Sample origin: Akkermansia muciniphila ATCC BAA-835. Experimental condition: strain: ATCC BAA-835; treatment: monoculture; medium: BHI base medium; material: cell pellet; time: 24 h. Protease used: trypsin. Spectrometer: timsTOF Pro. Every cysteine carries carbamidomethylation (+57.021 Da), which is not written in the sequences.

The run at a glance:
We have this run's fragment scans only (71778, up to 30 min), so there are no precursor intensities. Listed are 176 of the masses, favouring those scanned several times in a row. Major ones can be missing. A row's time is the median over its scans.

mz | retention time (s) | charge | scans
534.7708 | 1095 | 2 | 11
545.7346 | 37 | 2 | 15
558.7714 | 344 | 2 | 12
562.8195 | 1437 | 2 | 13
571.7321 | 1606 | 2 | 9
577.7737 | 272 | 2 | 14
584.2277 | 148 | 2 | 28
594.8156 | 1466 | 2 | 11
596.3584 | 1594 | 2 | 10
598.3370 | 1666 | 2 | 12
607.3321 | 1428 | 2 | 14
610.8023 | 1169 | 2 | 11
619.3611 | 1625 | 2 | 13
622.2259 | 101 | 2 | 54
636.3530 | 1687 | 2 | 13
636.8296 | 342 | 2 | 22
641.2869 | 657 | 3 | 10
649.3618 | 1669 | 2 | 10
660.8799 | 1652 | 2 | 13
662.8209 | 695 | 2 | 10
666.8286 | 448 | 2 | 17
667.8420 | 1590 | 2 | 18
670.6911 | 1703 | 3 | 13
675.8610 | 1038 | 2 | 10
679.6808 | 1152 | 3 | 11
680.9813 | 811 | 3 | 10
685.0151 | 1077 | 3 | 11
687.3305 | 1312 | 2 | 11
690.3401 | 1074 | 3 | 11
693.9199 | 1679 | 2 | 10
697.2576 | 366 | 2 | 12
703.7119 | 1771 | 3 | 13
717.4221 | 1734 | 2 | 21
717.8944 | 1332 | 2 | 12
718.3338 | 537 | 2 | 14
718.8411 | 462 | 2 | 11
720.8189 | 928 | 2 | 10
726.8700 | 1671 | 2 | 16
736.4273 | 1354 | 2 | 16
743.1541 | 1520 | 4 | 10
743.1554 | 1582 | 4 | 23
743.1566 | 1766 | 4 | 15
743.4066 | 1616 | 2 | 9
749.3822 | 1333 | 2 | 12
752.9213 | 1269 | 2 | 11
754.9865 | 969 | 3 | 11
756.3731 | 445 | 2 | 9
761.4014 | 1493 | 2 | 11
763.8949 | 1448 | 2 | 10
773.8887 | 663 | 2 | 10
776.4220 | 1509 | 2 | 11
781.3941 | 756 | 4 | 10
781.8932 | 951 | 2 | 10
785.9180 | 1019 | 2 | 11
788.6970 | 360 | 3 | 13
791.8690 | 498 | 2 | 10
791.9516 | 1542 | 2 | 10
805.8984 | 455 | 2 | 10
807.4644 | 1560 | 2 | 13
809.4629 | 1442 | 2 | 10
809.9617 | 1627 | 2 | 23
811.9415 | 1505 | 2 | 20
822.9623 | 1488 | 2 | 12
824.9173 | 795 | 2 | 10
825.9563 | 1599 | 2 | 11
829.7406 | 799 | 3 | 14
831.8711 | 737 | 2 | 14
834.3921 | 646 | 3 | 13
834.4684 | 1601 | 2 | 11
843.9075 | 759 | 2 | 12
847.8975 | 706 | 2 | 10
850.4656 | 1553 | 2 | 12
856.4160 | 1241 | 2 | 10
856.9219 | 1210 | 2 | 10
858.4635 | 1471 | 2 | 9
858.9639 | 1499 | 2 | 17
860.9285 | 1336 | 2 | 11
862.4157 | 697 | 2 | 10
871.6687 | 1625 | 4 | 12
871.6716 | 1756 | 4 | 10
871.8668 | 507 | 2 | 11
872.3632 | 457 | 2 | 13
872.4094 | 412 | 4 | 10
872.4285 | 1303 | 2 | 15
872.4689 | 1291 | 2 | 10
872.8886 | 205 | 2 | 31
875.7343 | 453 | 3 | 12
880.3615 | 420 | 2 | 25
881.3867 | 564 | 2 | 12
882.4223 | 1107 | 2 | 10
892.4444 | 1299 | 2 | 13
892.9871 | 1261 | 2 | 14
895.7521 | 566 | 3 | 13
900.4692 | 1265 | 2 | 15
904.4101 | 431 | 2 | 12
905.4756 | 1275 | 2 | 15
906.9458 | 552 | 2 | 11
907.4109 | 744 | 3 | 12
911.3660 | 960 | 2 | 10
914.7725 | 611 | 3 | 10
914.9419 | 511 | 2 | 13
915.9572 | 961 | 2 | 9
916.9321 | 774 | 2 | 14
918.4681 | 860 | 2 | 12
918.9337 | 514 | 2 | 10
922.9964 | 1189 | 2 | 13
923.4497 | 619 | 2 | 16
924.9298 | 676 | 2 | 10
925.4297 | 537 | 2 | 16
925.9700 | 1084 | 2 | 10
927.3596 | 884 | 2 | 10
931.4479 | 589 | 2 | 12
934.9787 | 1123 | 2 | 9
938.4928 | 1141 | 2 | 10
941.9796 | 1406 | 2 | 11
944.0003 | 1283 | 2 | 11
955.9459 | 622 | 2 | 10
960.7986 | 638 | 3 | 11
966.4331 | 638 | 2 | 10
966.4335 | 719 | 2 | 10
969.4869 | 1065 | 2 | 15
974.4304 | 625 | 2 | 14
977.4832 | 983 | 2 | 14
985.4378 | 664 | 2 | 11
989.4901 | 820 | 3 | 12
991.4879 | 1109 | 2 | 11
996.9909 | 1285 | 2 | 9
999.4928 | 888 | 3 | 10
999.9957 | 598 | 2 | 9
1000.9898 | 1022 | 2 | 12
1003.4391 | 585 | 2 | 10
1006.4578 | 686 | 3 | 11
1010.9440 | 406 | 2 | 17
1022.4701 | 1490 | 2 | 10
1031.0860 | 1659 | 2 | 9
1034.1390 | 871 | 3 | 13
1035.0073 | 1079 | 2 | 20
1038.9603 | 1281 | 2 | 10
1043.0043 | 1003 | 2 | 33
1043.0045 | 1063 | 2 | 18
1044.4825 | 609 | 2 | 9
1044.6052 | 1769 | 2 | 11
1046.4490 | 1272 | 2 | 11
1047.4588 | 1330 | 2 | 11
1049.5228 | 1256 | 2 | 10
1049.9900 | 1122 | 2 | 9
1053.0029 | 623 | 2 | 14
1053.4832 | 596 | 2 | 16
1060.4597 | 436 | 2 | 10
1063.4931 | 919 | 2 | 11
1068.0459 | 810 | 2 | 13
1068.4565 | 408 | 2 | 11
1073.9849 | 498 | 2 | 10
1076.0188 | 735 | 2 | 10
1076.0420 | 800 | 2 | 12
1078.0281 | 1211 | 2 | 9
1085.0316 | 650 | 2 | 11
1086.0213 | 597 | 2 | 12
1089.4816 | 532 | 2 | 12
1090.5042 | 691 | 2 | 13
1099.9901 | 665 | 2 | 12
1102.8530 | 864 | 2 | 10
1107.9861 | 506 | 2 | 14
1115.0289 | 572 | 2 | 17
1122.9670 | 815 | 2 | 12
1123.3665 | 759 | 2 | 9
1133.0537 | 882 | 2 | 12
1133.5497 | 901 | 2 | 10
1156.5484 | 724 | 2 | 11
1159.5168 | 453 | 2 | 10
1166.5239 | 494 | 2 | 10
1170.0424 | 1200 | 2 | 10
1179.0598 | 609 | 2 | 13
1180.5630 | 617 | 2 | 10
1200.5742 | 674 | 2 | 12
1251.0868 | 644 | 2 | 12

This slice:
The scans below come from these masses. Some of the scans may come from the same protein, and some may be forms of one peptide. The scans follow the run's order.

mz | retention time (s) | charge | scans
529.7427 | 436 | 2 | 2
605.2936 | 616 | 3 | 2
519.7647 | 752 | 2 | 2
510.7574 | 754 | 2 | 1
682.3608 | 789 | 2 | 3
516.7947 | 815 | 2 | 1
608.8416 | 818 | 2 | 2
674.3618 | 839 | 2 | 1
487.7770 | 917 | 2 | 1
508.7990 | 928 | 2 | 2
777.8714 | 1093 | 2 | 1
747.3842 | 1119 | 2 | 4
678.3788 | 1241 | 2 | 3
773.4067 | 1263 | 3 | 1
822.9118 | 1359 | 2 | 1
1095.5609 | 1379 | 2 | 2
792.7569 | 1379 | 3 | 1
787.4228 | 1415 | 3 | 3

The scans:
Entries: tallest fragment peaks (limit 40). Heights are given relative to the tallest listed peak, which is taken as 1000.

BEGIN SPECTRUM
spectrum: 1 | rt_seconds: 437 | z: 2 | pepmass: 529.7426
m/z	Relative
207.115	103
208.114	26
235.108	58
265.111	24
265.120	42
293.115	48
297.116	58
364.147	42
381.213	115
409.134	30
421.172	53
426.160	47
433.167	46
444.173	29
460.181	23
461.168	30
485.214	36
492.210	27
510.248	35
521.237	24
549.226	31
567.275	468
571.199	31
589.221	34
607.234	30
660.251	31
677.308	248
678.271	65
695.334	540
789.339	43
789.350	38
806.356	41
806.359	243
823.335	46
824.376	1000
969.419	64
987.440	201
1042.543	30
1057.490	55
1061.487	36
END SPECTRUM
Peptide call: AYEQGEYAK
Match probability: 0.99
Close rivals: nothing close
Interpreted peaks:
- y7+, 824.376
- y6+, 695.334
- y5+, 567.275
- y7-H2O+, 806.359
- y8+, 987.440
- y3+, 381.213
- a2+, 207.115
- b6+, 678.271
- y8-H2O+, 969.419
- b2+, 235.108
- internal YEQ, 421.172
- internal YE, 293.115
- internal YE-CO, 265.120
- b3+, 364.147
- y8-H2O++, 485.214
- y4+, 510.248
- b6-H2O+, 660.251
- b5+, 549.226
- internal EQGE, 444.173
- b4+, 492.210
- a5+, 521.237

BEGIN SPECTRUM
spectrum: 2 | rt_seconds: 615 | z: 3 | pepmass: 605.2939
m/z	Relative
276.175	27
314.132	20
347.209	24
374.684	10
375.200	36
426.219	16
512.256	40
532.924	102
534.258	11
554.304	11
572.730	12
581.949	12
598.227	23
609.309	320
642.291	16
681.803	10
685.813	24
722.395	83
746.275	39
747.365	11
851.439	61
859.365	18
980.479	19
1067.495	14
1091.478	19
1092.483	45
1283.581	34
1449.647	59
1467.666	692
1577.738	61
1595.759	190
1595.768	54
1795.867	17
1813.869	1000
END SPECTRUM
Peptide call: AFKPSESSEELPHAER
Match probability: 0.99
Close rivals: nothing close
Interpreted peaks:
- precursor+, 1813.869
- y13+, 1467.666
- y5+, 609.309
- y6+, 722.395
- y14-H2O+, 1577.738
- y7+, 851.439
- y13-H2O+, 1449.647
- y14+, 1595.768
- b10+, 1092.483
- y4+, 512.256
- y3+, 375.200
- y11+, 1283.581
- b3+, 347.209
- y12++, 685.813
- internal PSE, 314.132
- y8+, 980.479
- y11++, 642.291
- y7++, 426.219
- y9+, 1067.495
- y9++, 534.258
- b7+, 747.365

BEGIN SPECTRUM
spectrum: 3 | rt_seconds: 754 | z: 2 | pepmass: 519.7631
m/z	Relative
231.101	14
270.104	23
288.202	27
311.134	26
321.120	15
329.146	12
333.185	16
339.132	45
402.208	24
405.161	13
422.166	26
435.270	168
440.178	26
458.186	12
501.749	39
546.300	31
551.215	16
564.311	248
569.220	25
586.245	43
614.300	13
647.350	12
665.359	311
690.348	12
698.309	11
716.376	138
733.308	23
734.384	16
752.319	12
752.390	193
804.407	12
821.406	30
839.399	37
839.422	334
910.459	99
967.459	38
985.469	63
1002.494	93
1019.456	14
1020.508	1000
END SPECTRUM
Peptide call: QASSTEFLR
Match probability: 0.99
Close rivals: nothing close
Interpreted peaks:
- y7+, 839.422
- y5+, 665.359
- y4+, 564.311
- y6+, 752.390
- y3+, 435.270
- y8+, 910.459
- b6-H2O+, 586.245
- y4-H2O+, 546.300
- y7-H2O+, 821.406
- y2+, 288.202
- b7-H2O+, 733.308
- b3-NH3+, 270.104
- y6-H2O+, 734.384
- y5++, 333.185
- internal SSTE, 405.161
- b5-NH3+, 458.186
- y5-H2O+, 647.350

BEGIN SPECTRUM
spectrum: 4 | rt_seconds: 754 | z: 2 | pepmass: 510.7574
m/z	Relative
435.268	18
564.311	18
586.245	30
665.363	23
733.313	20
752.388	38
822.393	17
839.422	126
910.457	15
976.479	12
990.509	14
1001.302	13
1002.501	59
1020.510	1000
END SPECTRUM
Peptide call: unknown

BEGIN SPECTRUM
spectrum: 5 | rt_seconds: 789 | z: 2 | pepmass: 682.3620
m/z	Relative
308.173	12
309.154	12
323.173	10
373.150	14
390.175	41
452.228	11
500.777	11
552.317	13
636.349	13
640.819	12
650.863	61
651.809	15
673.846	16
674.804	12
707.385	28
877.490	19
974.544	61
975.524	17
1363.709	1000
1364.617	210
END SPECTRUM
Peptide call: M(+15.99)NKPGLAALNYR
Match probability: 0.90
Close rivals: nothing close
Interpreted peaks:
- y9+, 974.544
- y6+, 707.385
- y8+, 877.490
- precursor-NH3++, 673.846
- b3-NH3+, 373.150
- y5+, 636.349
- y3+, 452.228

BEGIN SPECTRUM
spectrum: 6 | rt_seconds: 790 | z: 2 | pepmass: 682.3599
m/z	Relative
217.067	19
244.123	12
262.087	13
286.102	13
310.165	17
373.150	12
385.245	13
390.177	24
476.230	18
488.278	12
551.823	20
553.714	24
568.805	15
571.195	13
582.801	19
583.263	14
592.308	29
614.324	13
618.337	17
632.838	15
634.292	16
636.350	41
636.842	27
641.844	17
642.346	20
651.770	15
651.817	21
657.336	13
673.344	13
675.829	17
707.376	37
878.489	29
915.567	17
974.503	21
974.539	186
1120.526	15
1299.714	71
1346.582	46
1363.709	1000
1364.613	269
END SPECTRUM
Same precursor as scan 5 and at about the same time. Shared peaks include scan 5's y5+, y6+ and y9+.
Peptide call: M(+15.99)NKPGLAALNYR
Match probability: 0.90
Close rivals: nothing close
Interpreted peaks:
- precursor+, 1363.709
- y9+, 974.539
- y5+, 636.350
- y6+, 707.376
- b3+, 390.177
- y10++, 551.823
- b2+, 262.087
- precursor-H2O++, 673.344
- b6+, 657.336
- b3-NH3+, 373.150

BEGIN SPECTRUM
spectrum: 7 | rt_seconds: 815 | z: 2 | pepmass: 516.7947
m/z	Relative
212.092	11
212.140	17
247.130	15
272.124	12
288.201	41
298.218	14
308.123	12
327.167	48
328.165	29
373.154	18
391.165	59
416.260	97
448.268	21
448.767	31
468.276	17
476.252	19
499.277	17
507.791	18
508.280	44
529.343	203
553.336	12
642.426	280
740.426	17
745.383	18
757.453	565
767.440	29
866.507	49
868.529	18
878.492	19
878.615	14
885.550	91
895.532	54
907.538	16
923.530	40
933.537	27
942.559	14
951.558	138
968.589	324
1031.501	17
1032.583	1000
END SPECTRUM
Peptide call: M(+15.99)KDILQLR
Match probability: 0.99
Close rivals: nothing close
Interpreted peaks:
- precursor+, 1032.583
- y6+, 757.453
- y5+, 642.426
- y4+, 529.343
- y3+, 416.260
- y7+, 885.550
- b3+, 391.165
- b3-CH4SO+, 327.167
- precursor-NH3++, 508.280
- y2+, 288.201
- b6+, 745.383
- y7-NH3+, 868.529
- b3-H2O+, 373.154
- precursor-H2O++, 507.791
- b2-CH4SO+, 212.140
- y6-NH3+, 740.426

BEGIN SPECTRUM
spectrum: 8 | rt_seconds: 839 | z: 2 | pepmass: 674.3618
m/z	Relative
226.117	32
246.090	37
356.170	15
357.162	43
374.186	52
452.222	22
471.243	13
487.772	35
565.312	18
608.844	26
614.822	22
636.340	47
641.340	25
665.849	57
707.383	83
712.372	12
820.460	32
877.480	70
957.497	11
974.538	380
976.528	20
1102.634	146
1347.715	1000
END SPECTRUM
Relative to scan 6, the neutral mass is about 16.00 Da lighter. Shared peaks include that scan's y5+, y6+ and y9+. Moved by the same mass: that scan's b2+ to 246.090, b3+ to 374.186, b6+ to 641.340.
Peptide call: MNKPGLAALNYR
Match probability: 0.99
Close rivals: nothing close
Interpreted peaks:
- precursor+, 1347.715
- y9+, 974.538
- y10+, 1102.634
- y6+, 707.383
- y8+, 877.480
- precursor-NH3++, 665.849
- b3+, 374.186
- y5+, 636.340
- b3-NH3+, 357.162
- b2+, 246.090
- y9++, 487.772
- y7+, 820.460
- y11++, 608.844
- b6+, 641.340
- y3+, 452.222
- y4+, 565.312
- b3-H2O+, 356.170
- b4+, 471.243
- b7+, 712.372
- y9-NH3+, 957.497

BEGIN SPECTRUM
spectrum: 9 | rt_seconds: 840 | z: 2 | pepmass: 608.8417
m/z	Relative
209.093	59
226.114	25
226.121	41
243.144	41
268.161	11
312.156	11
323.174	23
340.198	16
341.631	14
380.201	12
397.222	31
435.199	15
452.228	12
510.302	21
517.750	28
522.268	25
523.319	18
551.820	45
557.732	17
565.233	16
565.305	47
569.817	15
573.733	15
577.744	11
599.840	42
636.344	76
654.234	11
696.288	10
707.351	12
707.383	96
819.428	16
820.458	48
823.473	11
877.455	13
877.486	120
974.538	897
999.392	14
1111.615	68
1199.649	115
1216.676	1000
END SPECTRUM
Against scan 8, the neutral mass is about 131.04 Da lighter. Recurring here: that scan's y3+, y4+, y5+, y6+, y7+, y8+ and y9+. Moved by the same mass: that scan's b3+ to 243.144 (b2+ here), b4+ to 340.198 (b3+ here), b6+ to 510.302 (b5+ here).
Peptide call: NKPGLAALNYR
Match probability: 0.99
Close rivals: nothing close
Interpreted peaks:
- precursor+, 1216.676
- y9+, 974.538
- y8+, 877.486
- y6+, 707.383
- y5+, 636.344
- y7+, 820.458
- y4+, 565.305
- y10++, 551.820
- precursor-H2O++, 599.840
- b2+, 243.144
- b2-NH3+, 226.121
- b4+, 397.222
- b3-NH3+, 323.174
- b5+, 510.302
- internal PGLAAL, 523.319
- b3+, 340.198
- y3-NH3+, 435.199
- y3+, 452.228

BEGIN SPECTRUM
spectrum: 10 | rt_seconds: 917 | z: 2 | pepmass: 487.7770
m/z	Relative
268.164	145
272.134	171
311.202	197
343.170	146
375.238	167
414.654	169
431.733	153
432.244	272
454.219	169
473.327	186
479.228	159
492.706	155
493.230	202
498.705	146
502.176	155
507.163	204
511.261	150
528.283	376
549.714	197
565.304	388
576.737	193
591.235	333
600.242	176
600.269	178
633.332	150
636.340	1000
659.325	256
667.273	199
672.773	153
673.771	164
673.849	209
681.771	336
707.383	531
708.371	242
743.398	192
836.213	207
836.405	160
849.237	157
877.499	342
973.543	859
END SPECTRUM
Relative to scan 9, the neutral mass is about 242.13 Da lighter. The peaks in common include scan 9's y4+, y5+, y6+ and y8+.
Peptide call: PGLAALNYR
Match probability: 0.90
Close rivals: nothing close
Interpreted peaks:
- y5+, 636.340
- y6+, 707.383
- y4+, 565.304
- y8+, 877.499
- b3+, 268.164

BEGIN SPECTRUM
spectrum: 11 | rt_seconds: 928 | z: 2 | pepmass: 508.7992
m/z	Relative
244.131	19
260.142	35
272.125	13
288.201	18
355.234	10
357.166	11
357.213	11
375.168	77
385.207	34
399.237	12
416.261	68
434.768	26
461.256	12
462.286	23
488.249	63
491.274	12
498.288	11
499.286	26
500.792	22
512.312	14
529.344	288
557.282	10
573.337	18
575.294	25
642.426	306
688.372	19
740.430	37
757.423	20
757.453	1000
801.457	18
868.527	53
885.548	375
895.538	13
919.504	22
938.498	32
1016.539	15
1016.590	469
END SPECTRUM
Against scan 7, this peptide measures about 15.99 Da lighter. Shared peaks include scan 7's y2+, y3+, y4+, y5+, y6+ and y7+. Moved by the same mass: that scan's b3+ to 375.168.
Peptide call: MKDILQLR
Match probability: 0.99
Close rivals: nothing close
Interpreted peaks:
- y6+, 757.453
- precursor+, 1016.590
- y7+, 885.548
- y5+, 642.426
- y4+, 529.344
- b3+, 375.168
- y3+, 416.261
- b4+, 488.249
- y7-NH3+, 868.527
- y6-NH3+, 740.430
- b2+, 260.142
- y7-NH3++, 434.768
- y2+, 288.201
- y4-NH3+, 512.312
- y3-NH3+, 399.237
- internal KDI, 357.213
- internal ILQ, 355.234

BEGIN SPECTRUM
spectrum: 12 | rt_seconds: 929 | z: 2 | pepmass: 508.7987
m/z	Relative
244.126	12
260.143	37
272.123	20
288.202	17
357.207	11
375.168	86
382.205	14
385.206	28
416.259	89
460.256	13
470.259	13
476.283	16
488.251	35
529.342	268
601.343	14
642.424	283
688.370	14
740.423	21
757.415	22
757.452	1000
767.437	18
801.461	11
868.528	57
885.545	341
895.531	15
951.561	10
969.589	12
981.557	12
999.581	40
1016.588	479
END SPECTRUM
The same precursor as scan 11 and at about the same time. Shared peaks include that scan's b3+, b4+, y2+, y3+, y4+, y5+, y6+ and y7+.
Peptide call: MKDILQLR
Match probability: 0.99
Close rivals: nothing close
Interpreted peaks:
- y6+, 757.452
- precursor+, 1016.588
- y7+, 885.545
- y5+, 642.424
- y4+, 529.342
- y3+, 416.259
- b3+, 375.168
- y7-NH3+, 868.528
- b2+, 260.143
- b4+, 488.251
- y6-NH3+, 740.423
- y2+, 288.202
- b5+, 601.343
- internal DILQ, 470.259
- a4+, 460.256
- internal KD, 244.126

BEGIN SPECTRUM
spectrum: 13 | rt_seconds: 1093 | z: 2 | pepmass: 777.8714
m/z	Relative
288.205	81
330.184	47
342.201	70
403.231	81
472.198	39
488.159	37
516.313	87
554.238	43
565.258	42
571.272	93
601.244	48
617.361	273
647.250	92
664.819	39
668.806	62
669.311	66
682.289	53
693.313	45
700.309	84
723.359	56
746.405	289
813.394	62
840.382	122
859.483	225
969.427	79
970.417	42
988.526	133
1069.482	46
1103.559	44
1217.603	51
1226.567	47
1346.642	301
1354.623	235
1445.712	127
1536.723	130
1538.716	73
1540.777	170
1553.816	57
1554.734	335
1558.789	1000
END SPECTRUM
Peptide call: SIQGTVEFQQMMR
Match probability: 0.90
Close rivals: nothing close
Interpreted peaks:
- precursor+, 1554.734
- y11+, 1354.623
- y6+, 840.382
- y7+, 969.427
- y11-H2O++ 13C, 669.311
- y11-H2O++, 668.806
- y10+, 1226.567
- y5+, 693.313
- y4+, 565.258

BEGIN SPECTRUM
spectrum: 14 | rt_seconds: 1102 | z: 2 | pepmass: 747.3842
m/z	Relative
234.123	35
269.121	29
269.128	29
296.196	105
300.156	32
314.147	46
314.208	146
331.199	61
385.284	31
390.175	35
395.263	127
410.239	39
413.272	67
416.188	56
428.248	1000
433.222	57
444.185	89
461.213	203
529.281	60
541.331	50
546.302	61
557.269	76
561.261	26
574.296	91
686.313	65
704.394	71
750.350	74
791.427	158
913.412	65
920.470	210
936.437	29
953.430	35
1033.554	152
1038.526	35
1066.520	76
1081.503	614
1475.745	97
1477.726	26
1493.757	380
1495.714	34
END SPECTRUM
Peptide call: AAGNFIESYIPPSK
Match probability: 0.99
Close rivals: nothing close
Interpreted peaks:
- y4+, 428.248
- precursor+, 1493.757
- y8+, 920.470
- b5+, 461.213
- y7+, 791.427
- y9+, 1033.554
- b6+, 574.296
- b5-NH3+, 444.185
- b10+, 1066.520
- b6-NH3+, 557.269
- y6+, 704.394
- b7-NH3+, 686.313
- y3+, 331.199
- a6+, 546.302
- y5+, 541.331
- b4+, 314.147
- y4-H2O+, 410.239
- b9+, 953.430
- internal AGNF, 390.175
- a10+, 1038.526

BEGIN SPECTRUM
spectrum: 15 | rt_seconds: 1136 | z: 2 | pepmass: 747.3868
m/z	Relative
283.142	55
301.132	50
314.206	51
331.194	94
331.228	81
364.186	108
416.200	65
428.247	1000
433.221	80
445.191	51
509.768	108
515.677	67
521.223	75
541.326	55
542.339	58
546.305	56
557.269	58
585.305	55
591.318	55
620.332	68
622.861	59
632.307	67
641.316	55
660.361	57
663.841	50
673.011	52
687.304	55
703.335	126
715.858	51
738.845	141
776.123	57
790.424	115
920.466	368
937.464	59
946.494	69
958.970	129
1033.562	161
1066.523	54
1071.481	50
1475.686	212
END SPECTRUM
Same precursor as scan 14. The peaks in common include scan 14's b10+, y3+, y4+, y5+, y8+ and y9+.
Peptide call: AAGNFIESYIPPSK
Match probability: 0.90
Close rivals: nothing close
Interpreted peaks:
- y4+, 428.247
- y8+, 920.466
- y9+, 1033.562
- b7+, 703.335
- internal SYI, 364.186
- y3+, 331.194
- b6-NH3+, 557.269
- y5+, 541.326
- b10+, 1066.523

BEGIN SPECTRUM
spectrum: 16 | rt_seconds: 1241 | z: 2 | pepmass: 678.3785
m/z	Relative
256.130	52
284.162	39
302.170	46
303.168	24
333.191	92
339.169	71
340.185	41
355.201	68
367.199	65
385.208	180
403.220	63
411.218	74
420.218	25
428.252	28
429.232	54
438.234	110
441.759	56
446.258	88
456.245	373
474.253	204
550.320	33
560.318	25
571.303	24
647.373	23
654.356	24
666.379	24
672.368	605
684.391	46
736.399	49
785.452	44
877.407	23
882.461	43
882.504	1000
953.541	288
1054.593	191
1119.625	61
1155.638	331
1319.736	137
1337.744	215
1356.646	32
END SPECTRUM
Peptide call: TVTTAPIPLEWK
Match probability: 0.99
Close rivals: nothing close
Interpreted peaks:
- y7+, 882.504
- y5+, 672.368
- b5-H2O+, 456.245
- y10+, 1155.638
- y8+, 953.541
- b5+, 474.253
- y9+, 1054.593
- b4-H2O+, 385.208
- y2+, 333.191
- a5+, 446.258
- b4+, 403.220
- y7++, 441.759
- internal PIPLEW, 736.399
- b3+, 302.170
- b7+, 684.391
- y6+, 785.452
- internal PLE, 340.185
- b3-H2O+, 284.162
- internal PIPLE, 550.320
- b7-H2O+, 666.379
- y5-H2O+, 654.356
- b6+, 571.303

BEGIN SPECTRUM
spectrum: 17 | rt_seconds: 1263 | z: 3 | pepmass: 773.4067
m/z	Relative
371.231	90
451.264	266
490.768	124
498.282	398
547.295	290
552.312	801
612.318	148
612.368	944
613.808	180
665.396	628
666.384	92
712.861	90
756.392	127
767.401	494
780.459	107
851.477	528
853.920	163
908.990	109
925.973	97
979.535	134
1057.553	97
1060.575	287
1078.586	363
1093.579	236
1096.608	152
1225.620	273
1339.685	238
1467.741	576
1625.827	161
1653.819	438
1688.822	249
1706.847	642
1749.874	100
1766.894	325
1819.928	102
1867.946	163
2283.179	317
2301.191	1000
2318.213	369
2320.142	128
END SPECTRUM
Peptide call: KEGAILPANTTENQWLTYIR
Match probability: 0.99
Close rivals: nothing close
Interpreted peaks:
- b6+, 612.368
- y4+, 552.312
- y14+, 1706.847
- y5+, 665.396
- b14+, 1467.741
- y6+, 851.477
- precursor-H2O+++, 767.401
- b15+, 1653.819
- b10++, 498.282
- precursor+, 2318.213
- b11-H2O+, 1078.586
- b16+, 1766.894
- y8++, 547.295
- y3+, 451.264
- y14-H2O+, 1688.822
- b13+, 1339.685
- y8+, 1093.579
- y14++, 853.920
- b17+, 1867.946
- a15+, 1625.827
- b11+, 1096.608
- y7+, 979.535
- b8+, 780.459
- y15+, 1819.928
- b16-NH3+, 1749.874
- b17-NH3++, 925.973
- y11++, 712.861

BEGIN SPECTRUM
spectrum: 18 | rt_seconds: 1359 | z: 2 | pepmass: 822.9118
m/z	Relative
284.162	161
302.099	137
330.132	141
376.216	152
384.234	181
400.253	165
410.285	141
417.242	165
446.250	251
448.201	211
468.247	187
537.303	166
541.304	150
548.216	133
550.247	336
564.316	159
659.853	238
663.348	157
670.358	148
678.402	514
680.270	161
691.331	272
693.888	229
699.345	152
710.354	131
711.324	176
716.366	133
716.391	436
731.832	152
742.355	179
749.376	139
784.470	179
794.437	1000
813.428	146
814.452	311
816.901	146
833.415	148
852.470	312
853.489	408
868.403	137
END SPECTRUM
Peptide call: FTEAEYNLLFIER
Match probability: 0.50
Close rivals: nothing close
Interpreted peaks:
- y3+, 417.242
- y4+, 564.316
- y12++, 749.376

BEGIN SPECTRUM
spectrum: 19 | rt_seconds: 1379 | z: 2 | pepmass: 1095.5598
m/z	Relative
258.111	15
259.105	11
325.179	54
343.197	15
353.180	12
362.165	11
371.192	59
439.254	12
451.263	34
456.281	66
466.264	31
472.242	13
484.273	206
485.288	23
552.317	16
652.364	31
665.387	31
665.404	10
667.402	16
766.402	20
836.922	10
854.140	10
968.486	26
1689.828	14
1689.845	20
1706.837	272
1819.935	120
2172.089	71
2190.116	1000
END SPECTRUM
Against scan 17, the neutral mass is about 128.09 Da lighter. The peaks in common include that scan's y3+, y4+, y5+, y14+ and y15+. Moved by the same mass: that scan's b6+ to 484.273 (b5+ here), b8+ to 652.364 (b7+ here).
Peptide call: EGAILPANTTENQWLTYIR
Match probability: 0.99
Close rivals: nothing close
Interpreted peaks:
- precursor+, 2190.116
- y14+, 1706.837
- b5+, 484.273
- y15+, 1819.935
- a5+, 456.281
- b4+, 371.192
- y3+, 451.263
- b5-H2O+, 466.264
- b7+, 652.364
- b10+, 968.486
- b8+, 766.402
- y4+, 552.317
- a4+, 343.197
- b3+, 258.111
- y14-NH3+, 1689.828
- b4-H2O+, 353.180
- y5+, 665.404

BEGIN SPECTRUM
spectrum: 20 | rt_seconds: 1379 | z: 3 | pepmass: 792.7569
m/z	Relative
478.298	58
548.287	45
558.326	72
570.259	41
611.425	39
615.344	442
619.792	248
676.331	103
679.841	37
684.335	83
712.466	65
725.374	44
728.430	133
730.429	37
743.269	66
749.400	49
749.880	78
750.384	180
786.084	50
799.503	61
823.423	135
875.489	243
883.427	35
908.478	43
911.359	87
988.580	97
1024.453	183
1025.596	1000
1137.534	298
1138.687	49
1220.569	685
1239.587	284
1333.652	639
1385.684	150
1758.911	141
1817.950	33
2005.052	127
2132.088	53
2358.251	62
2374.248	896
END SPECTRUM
Peptide call: HAADM(+15.99)NSPALITLPESTPLILR
Match probability: 0.90
Close rivals: nothing close
Interpreted peaks:
- y9+, 1025.596
- b12-H2O+, 1220.569
- b13-H2O+, 1333.652
- b11+, 1137.534
- b12++, 619.792
- b10+, 1024.453
- b13++, 676.331
- b9+, 911.359
- b7+, 743.269
- y6+, 712.466
- y7+, 799.503
- y10+, 1138.687
- y5+, 611.425
- b17++, 883.427
Probable co-eluting peptide: AGLQDENRPIGSFLFLGPTGVGK/3 at m/z 791.75, with y6+ 558.326, y7+ 615.344, y8+ 728.430, y10+ 988.580, b13+ 1385.684, b16+ 1758.911

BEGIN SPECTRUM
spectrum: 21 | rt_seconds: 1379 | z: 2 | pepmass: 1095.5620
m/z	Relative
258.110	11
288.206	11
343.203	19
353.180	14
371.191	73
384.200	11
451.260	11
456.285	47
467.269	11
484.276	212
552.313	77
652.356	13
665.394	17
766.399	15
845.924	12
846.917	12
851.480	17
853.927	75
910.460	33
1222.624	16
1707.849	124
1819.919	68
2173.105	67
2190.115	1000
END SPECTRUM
Same precursor as scan 19 and at about the same time. Recurring here: scan 19's b4+, b5+, b7+, b8+, y3+, y4+, y5+ and y15+.
Peptide call: EGAILPANTTENQWLTYIR
Match probability: 0.99
Close rivals: nothing close
Interpreted peaks:
- precursor+, 2190.115
- b5+, 484.276
- y4+, 552.313
- y14++, 853.927
- b4+, 371.191
- y15+, 1819.919
- y15++, 910.460
- y5+, 665.394
- y6+, 851.480
- y9+, 1222.624
- b8+, 766.399
- b4-H2O+, 353.180
- b7+, 652.356
- y3+, 451.260
- y2+, 288.206
- b3+, 258.110

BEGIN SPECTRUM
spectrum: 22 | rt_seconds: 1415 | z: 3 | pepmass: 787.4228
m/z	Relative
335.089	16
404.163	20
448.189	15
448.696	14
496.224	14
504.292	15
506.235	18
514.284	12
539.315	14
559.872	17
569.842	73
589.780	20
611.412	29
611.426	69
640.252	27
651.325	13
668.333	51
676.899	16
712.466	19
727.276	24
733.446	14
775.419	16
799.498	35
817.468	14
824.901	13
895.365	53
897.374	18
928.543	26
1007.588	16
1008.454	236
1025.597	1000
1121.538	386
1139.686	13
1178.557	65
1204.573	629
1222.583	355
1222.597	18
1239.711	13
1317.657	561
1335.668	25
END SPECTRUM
Compared with scan 20, this peptide measures about 16.00 Da lighter. The peaks in common include scan 20's y5+, y6+, y7+ and y9+. Shifted by that mass, divided by the ion's charge: that scan's b7+ to 727.276, b9+ to 895.365, b10+ to 1008.454, b11+ to 1121.538, b13++ to 668.333.
Peptide call: HAADMNSPALITLPESTPLILR
Match probability: 0.99
Close rivals: nothing close
Interpreted peaks:
- y9+, 1025.597
- b12-H2O+, 1204.573
- b13-H2O+, 1317.657
- b11+, 1121.538
- b12+, 1222.583
- b10+, 1008.454
- y10++, 569.842
- y5+, 611.426
- b9+, 895.365
- b13++, 668.333
- y7+, 799.498
- b6+, 640.252
- y8+, 928.543
- b13+, 1335.668
- b7+, 727.276
- b8-NH3++, 404.163
- y6+, 712.466
- y9-H2O+, 1007.588
- y12++, 676.899
- b9++, 448.189
- y9-H2O++, 504.292
- b10-NH3++, 496.224
- y13++, 733.446
- b16++, 824.901
- y11+, 1239.711

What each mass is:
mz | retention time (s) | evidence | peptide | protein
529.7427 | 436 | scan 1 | AYEQGEYAK | TPR repeat-containing protein (B2UMN8)
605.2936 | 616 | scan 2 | AFKPSESSEELPHAER | TPR repeat-containing protein (B2UMN8)
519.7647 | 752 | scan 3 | QASSTEFLR | TPR repeat-containing protein (B2UMN8)
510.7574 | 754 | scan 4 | unassigned | -
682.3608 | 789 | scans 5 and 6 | M(+15.99)NKPGLAALNYR | TPR repeat-containing protein (B2UMN8)
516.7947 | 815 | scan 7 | M(+15.99)KDILQLR | TPR repeat-containing protein (B2UMN8)
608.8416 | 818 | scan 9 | NKPGLAALNYR | TPR repeat-containing protein (B2UMN8)
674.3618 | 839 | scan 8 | MNKPGLAALNYR | TPR repeat-containing protein (B2UMN8)
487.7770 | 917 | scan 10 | PGLAALNYR | TPR repeat-containing protein (B2UMN8)
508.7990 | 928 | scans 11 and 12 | MKDILQLR | TPR repeat-containing protein (B2UMN8)
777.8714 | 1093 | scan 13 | SIQGTVEFQQMMR | TPR repeat-containing protein (B2UMN8)
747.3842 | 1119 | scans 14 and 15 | AAGNFIESYIPPSK | TPR repeat-containing protein (B2UMN8)
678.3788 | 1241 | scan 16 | TVTTAPIPLEWK | TPR repeat-containing protein (B2UMN8)
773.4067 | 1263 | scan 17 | KEGAILPANTTENQWLTYIR | TPR repeat-containing protein (B2UMN8)
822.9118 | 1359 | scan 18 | FTEAEYNLLFIER (only a guess) | TPR repeat-containing protein (B2UMN8), if the peptide is right
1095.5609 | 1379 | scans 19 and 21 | EGAILPANTTENQWLTYIR | TPR repeat-containing protein (B2UMN8)
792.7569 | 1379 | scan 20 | HAADM(+15.99)NSPALITLPESTPLILR | TPR repeat-containing protein (B2UMN8)
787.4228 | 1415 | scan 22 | HAADMNSPALITLPESTPLILR | TPR repeat-containing protein (B2UMN8)

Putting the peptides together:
- Scans 1, 2, 3, 5, 6, 7, 8, 9, 10, 11, 12, 13, 14, 15, 16, 17, 19, 20, 21 and 22: 13 peptides of TPR repeat-containing protein (Amuc_1776, B2UMN8). These scans cover residues 345-357, 382-393, 490-512, 517-524, 528-543, 587-595, 628-639, 661-680 and 756-777 of its 804 residues. Scan 18 may belong here too.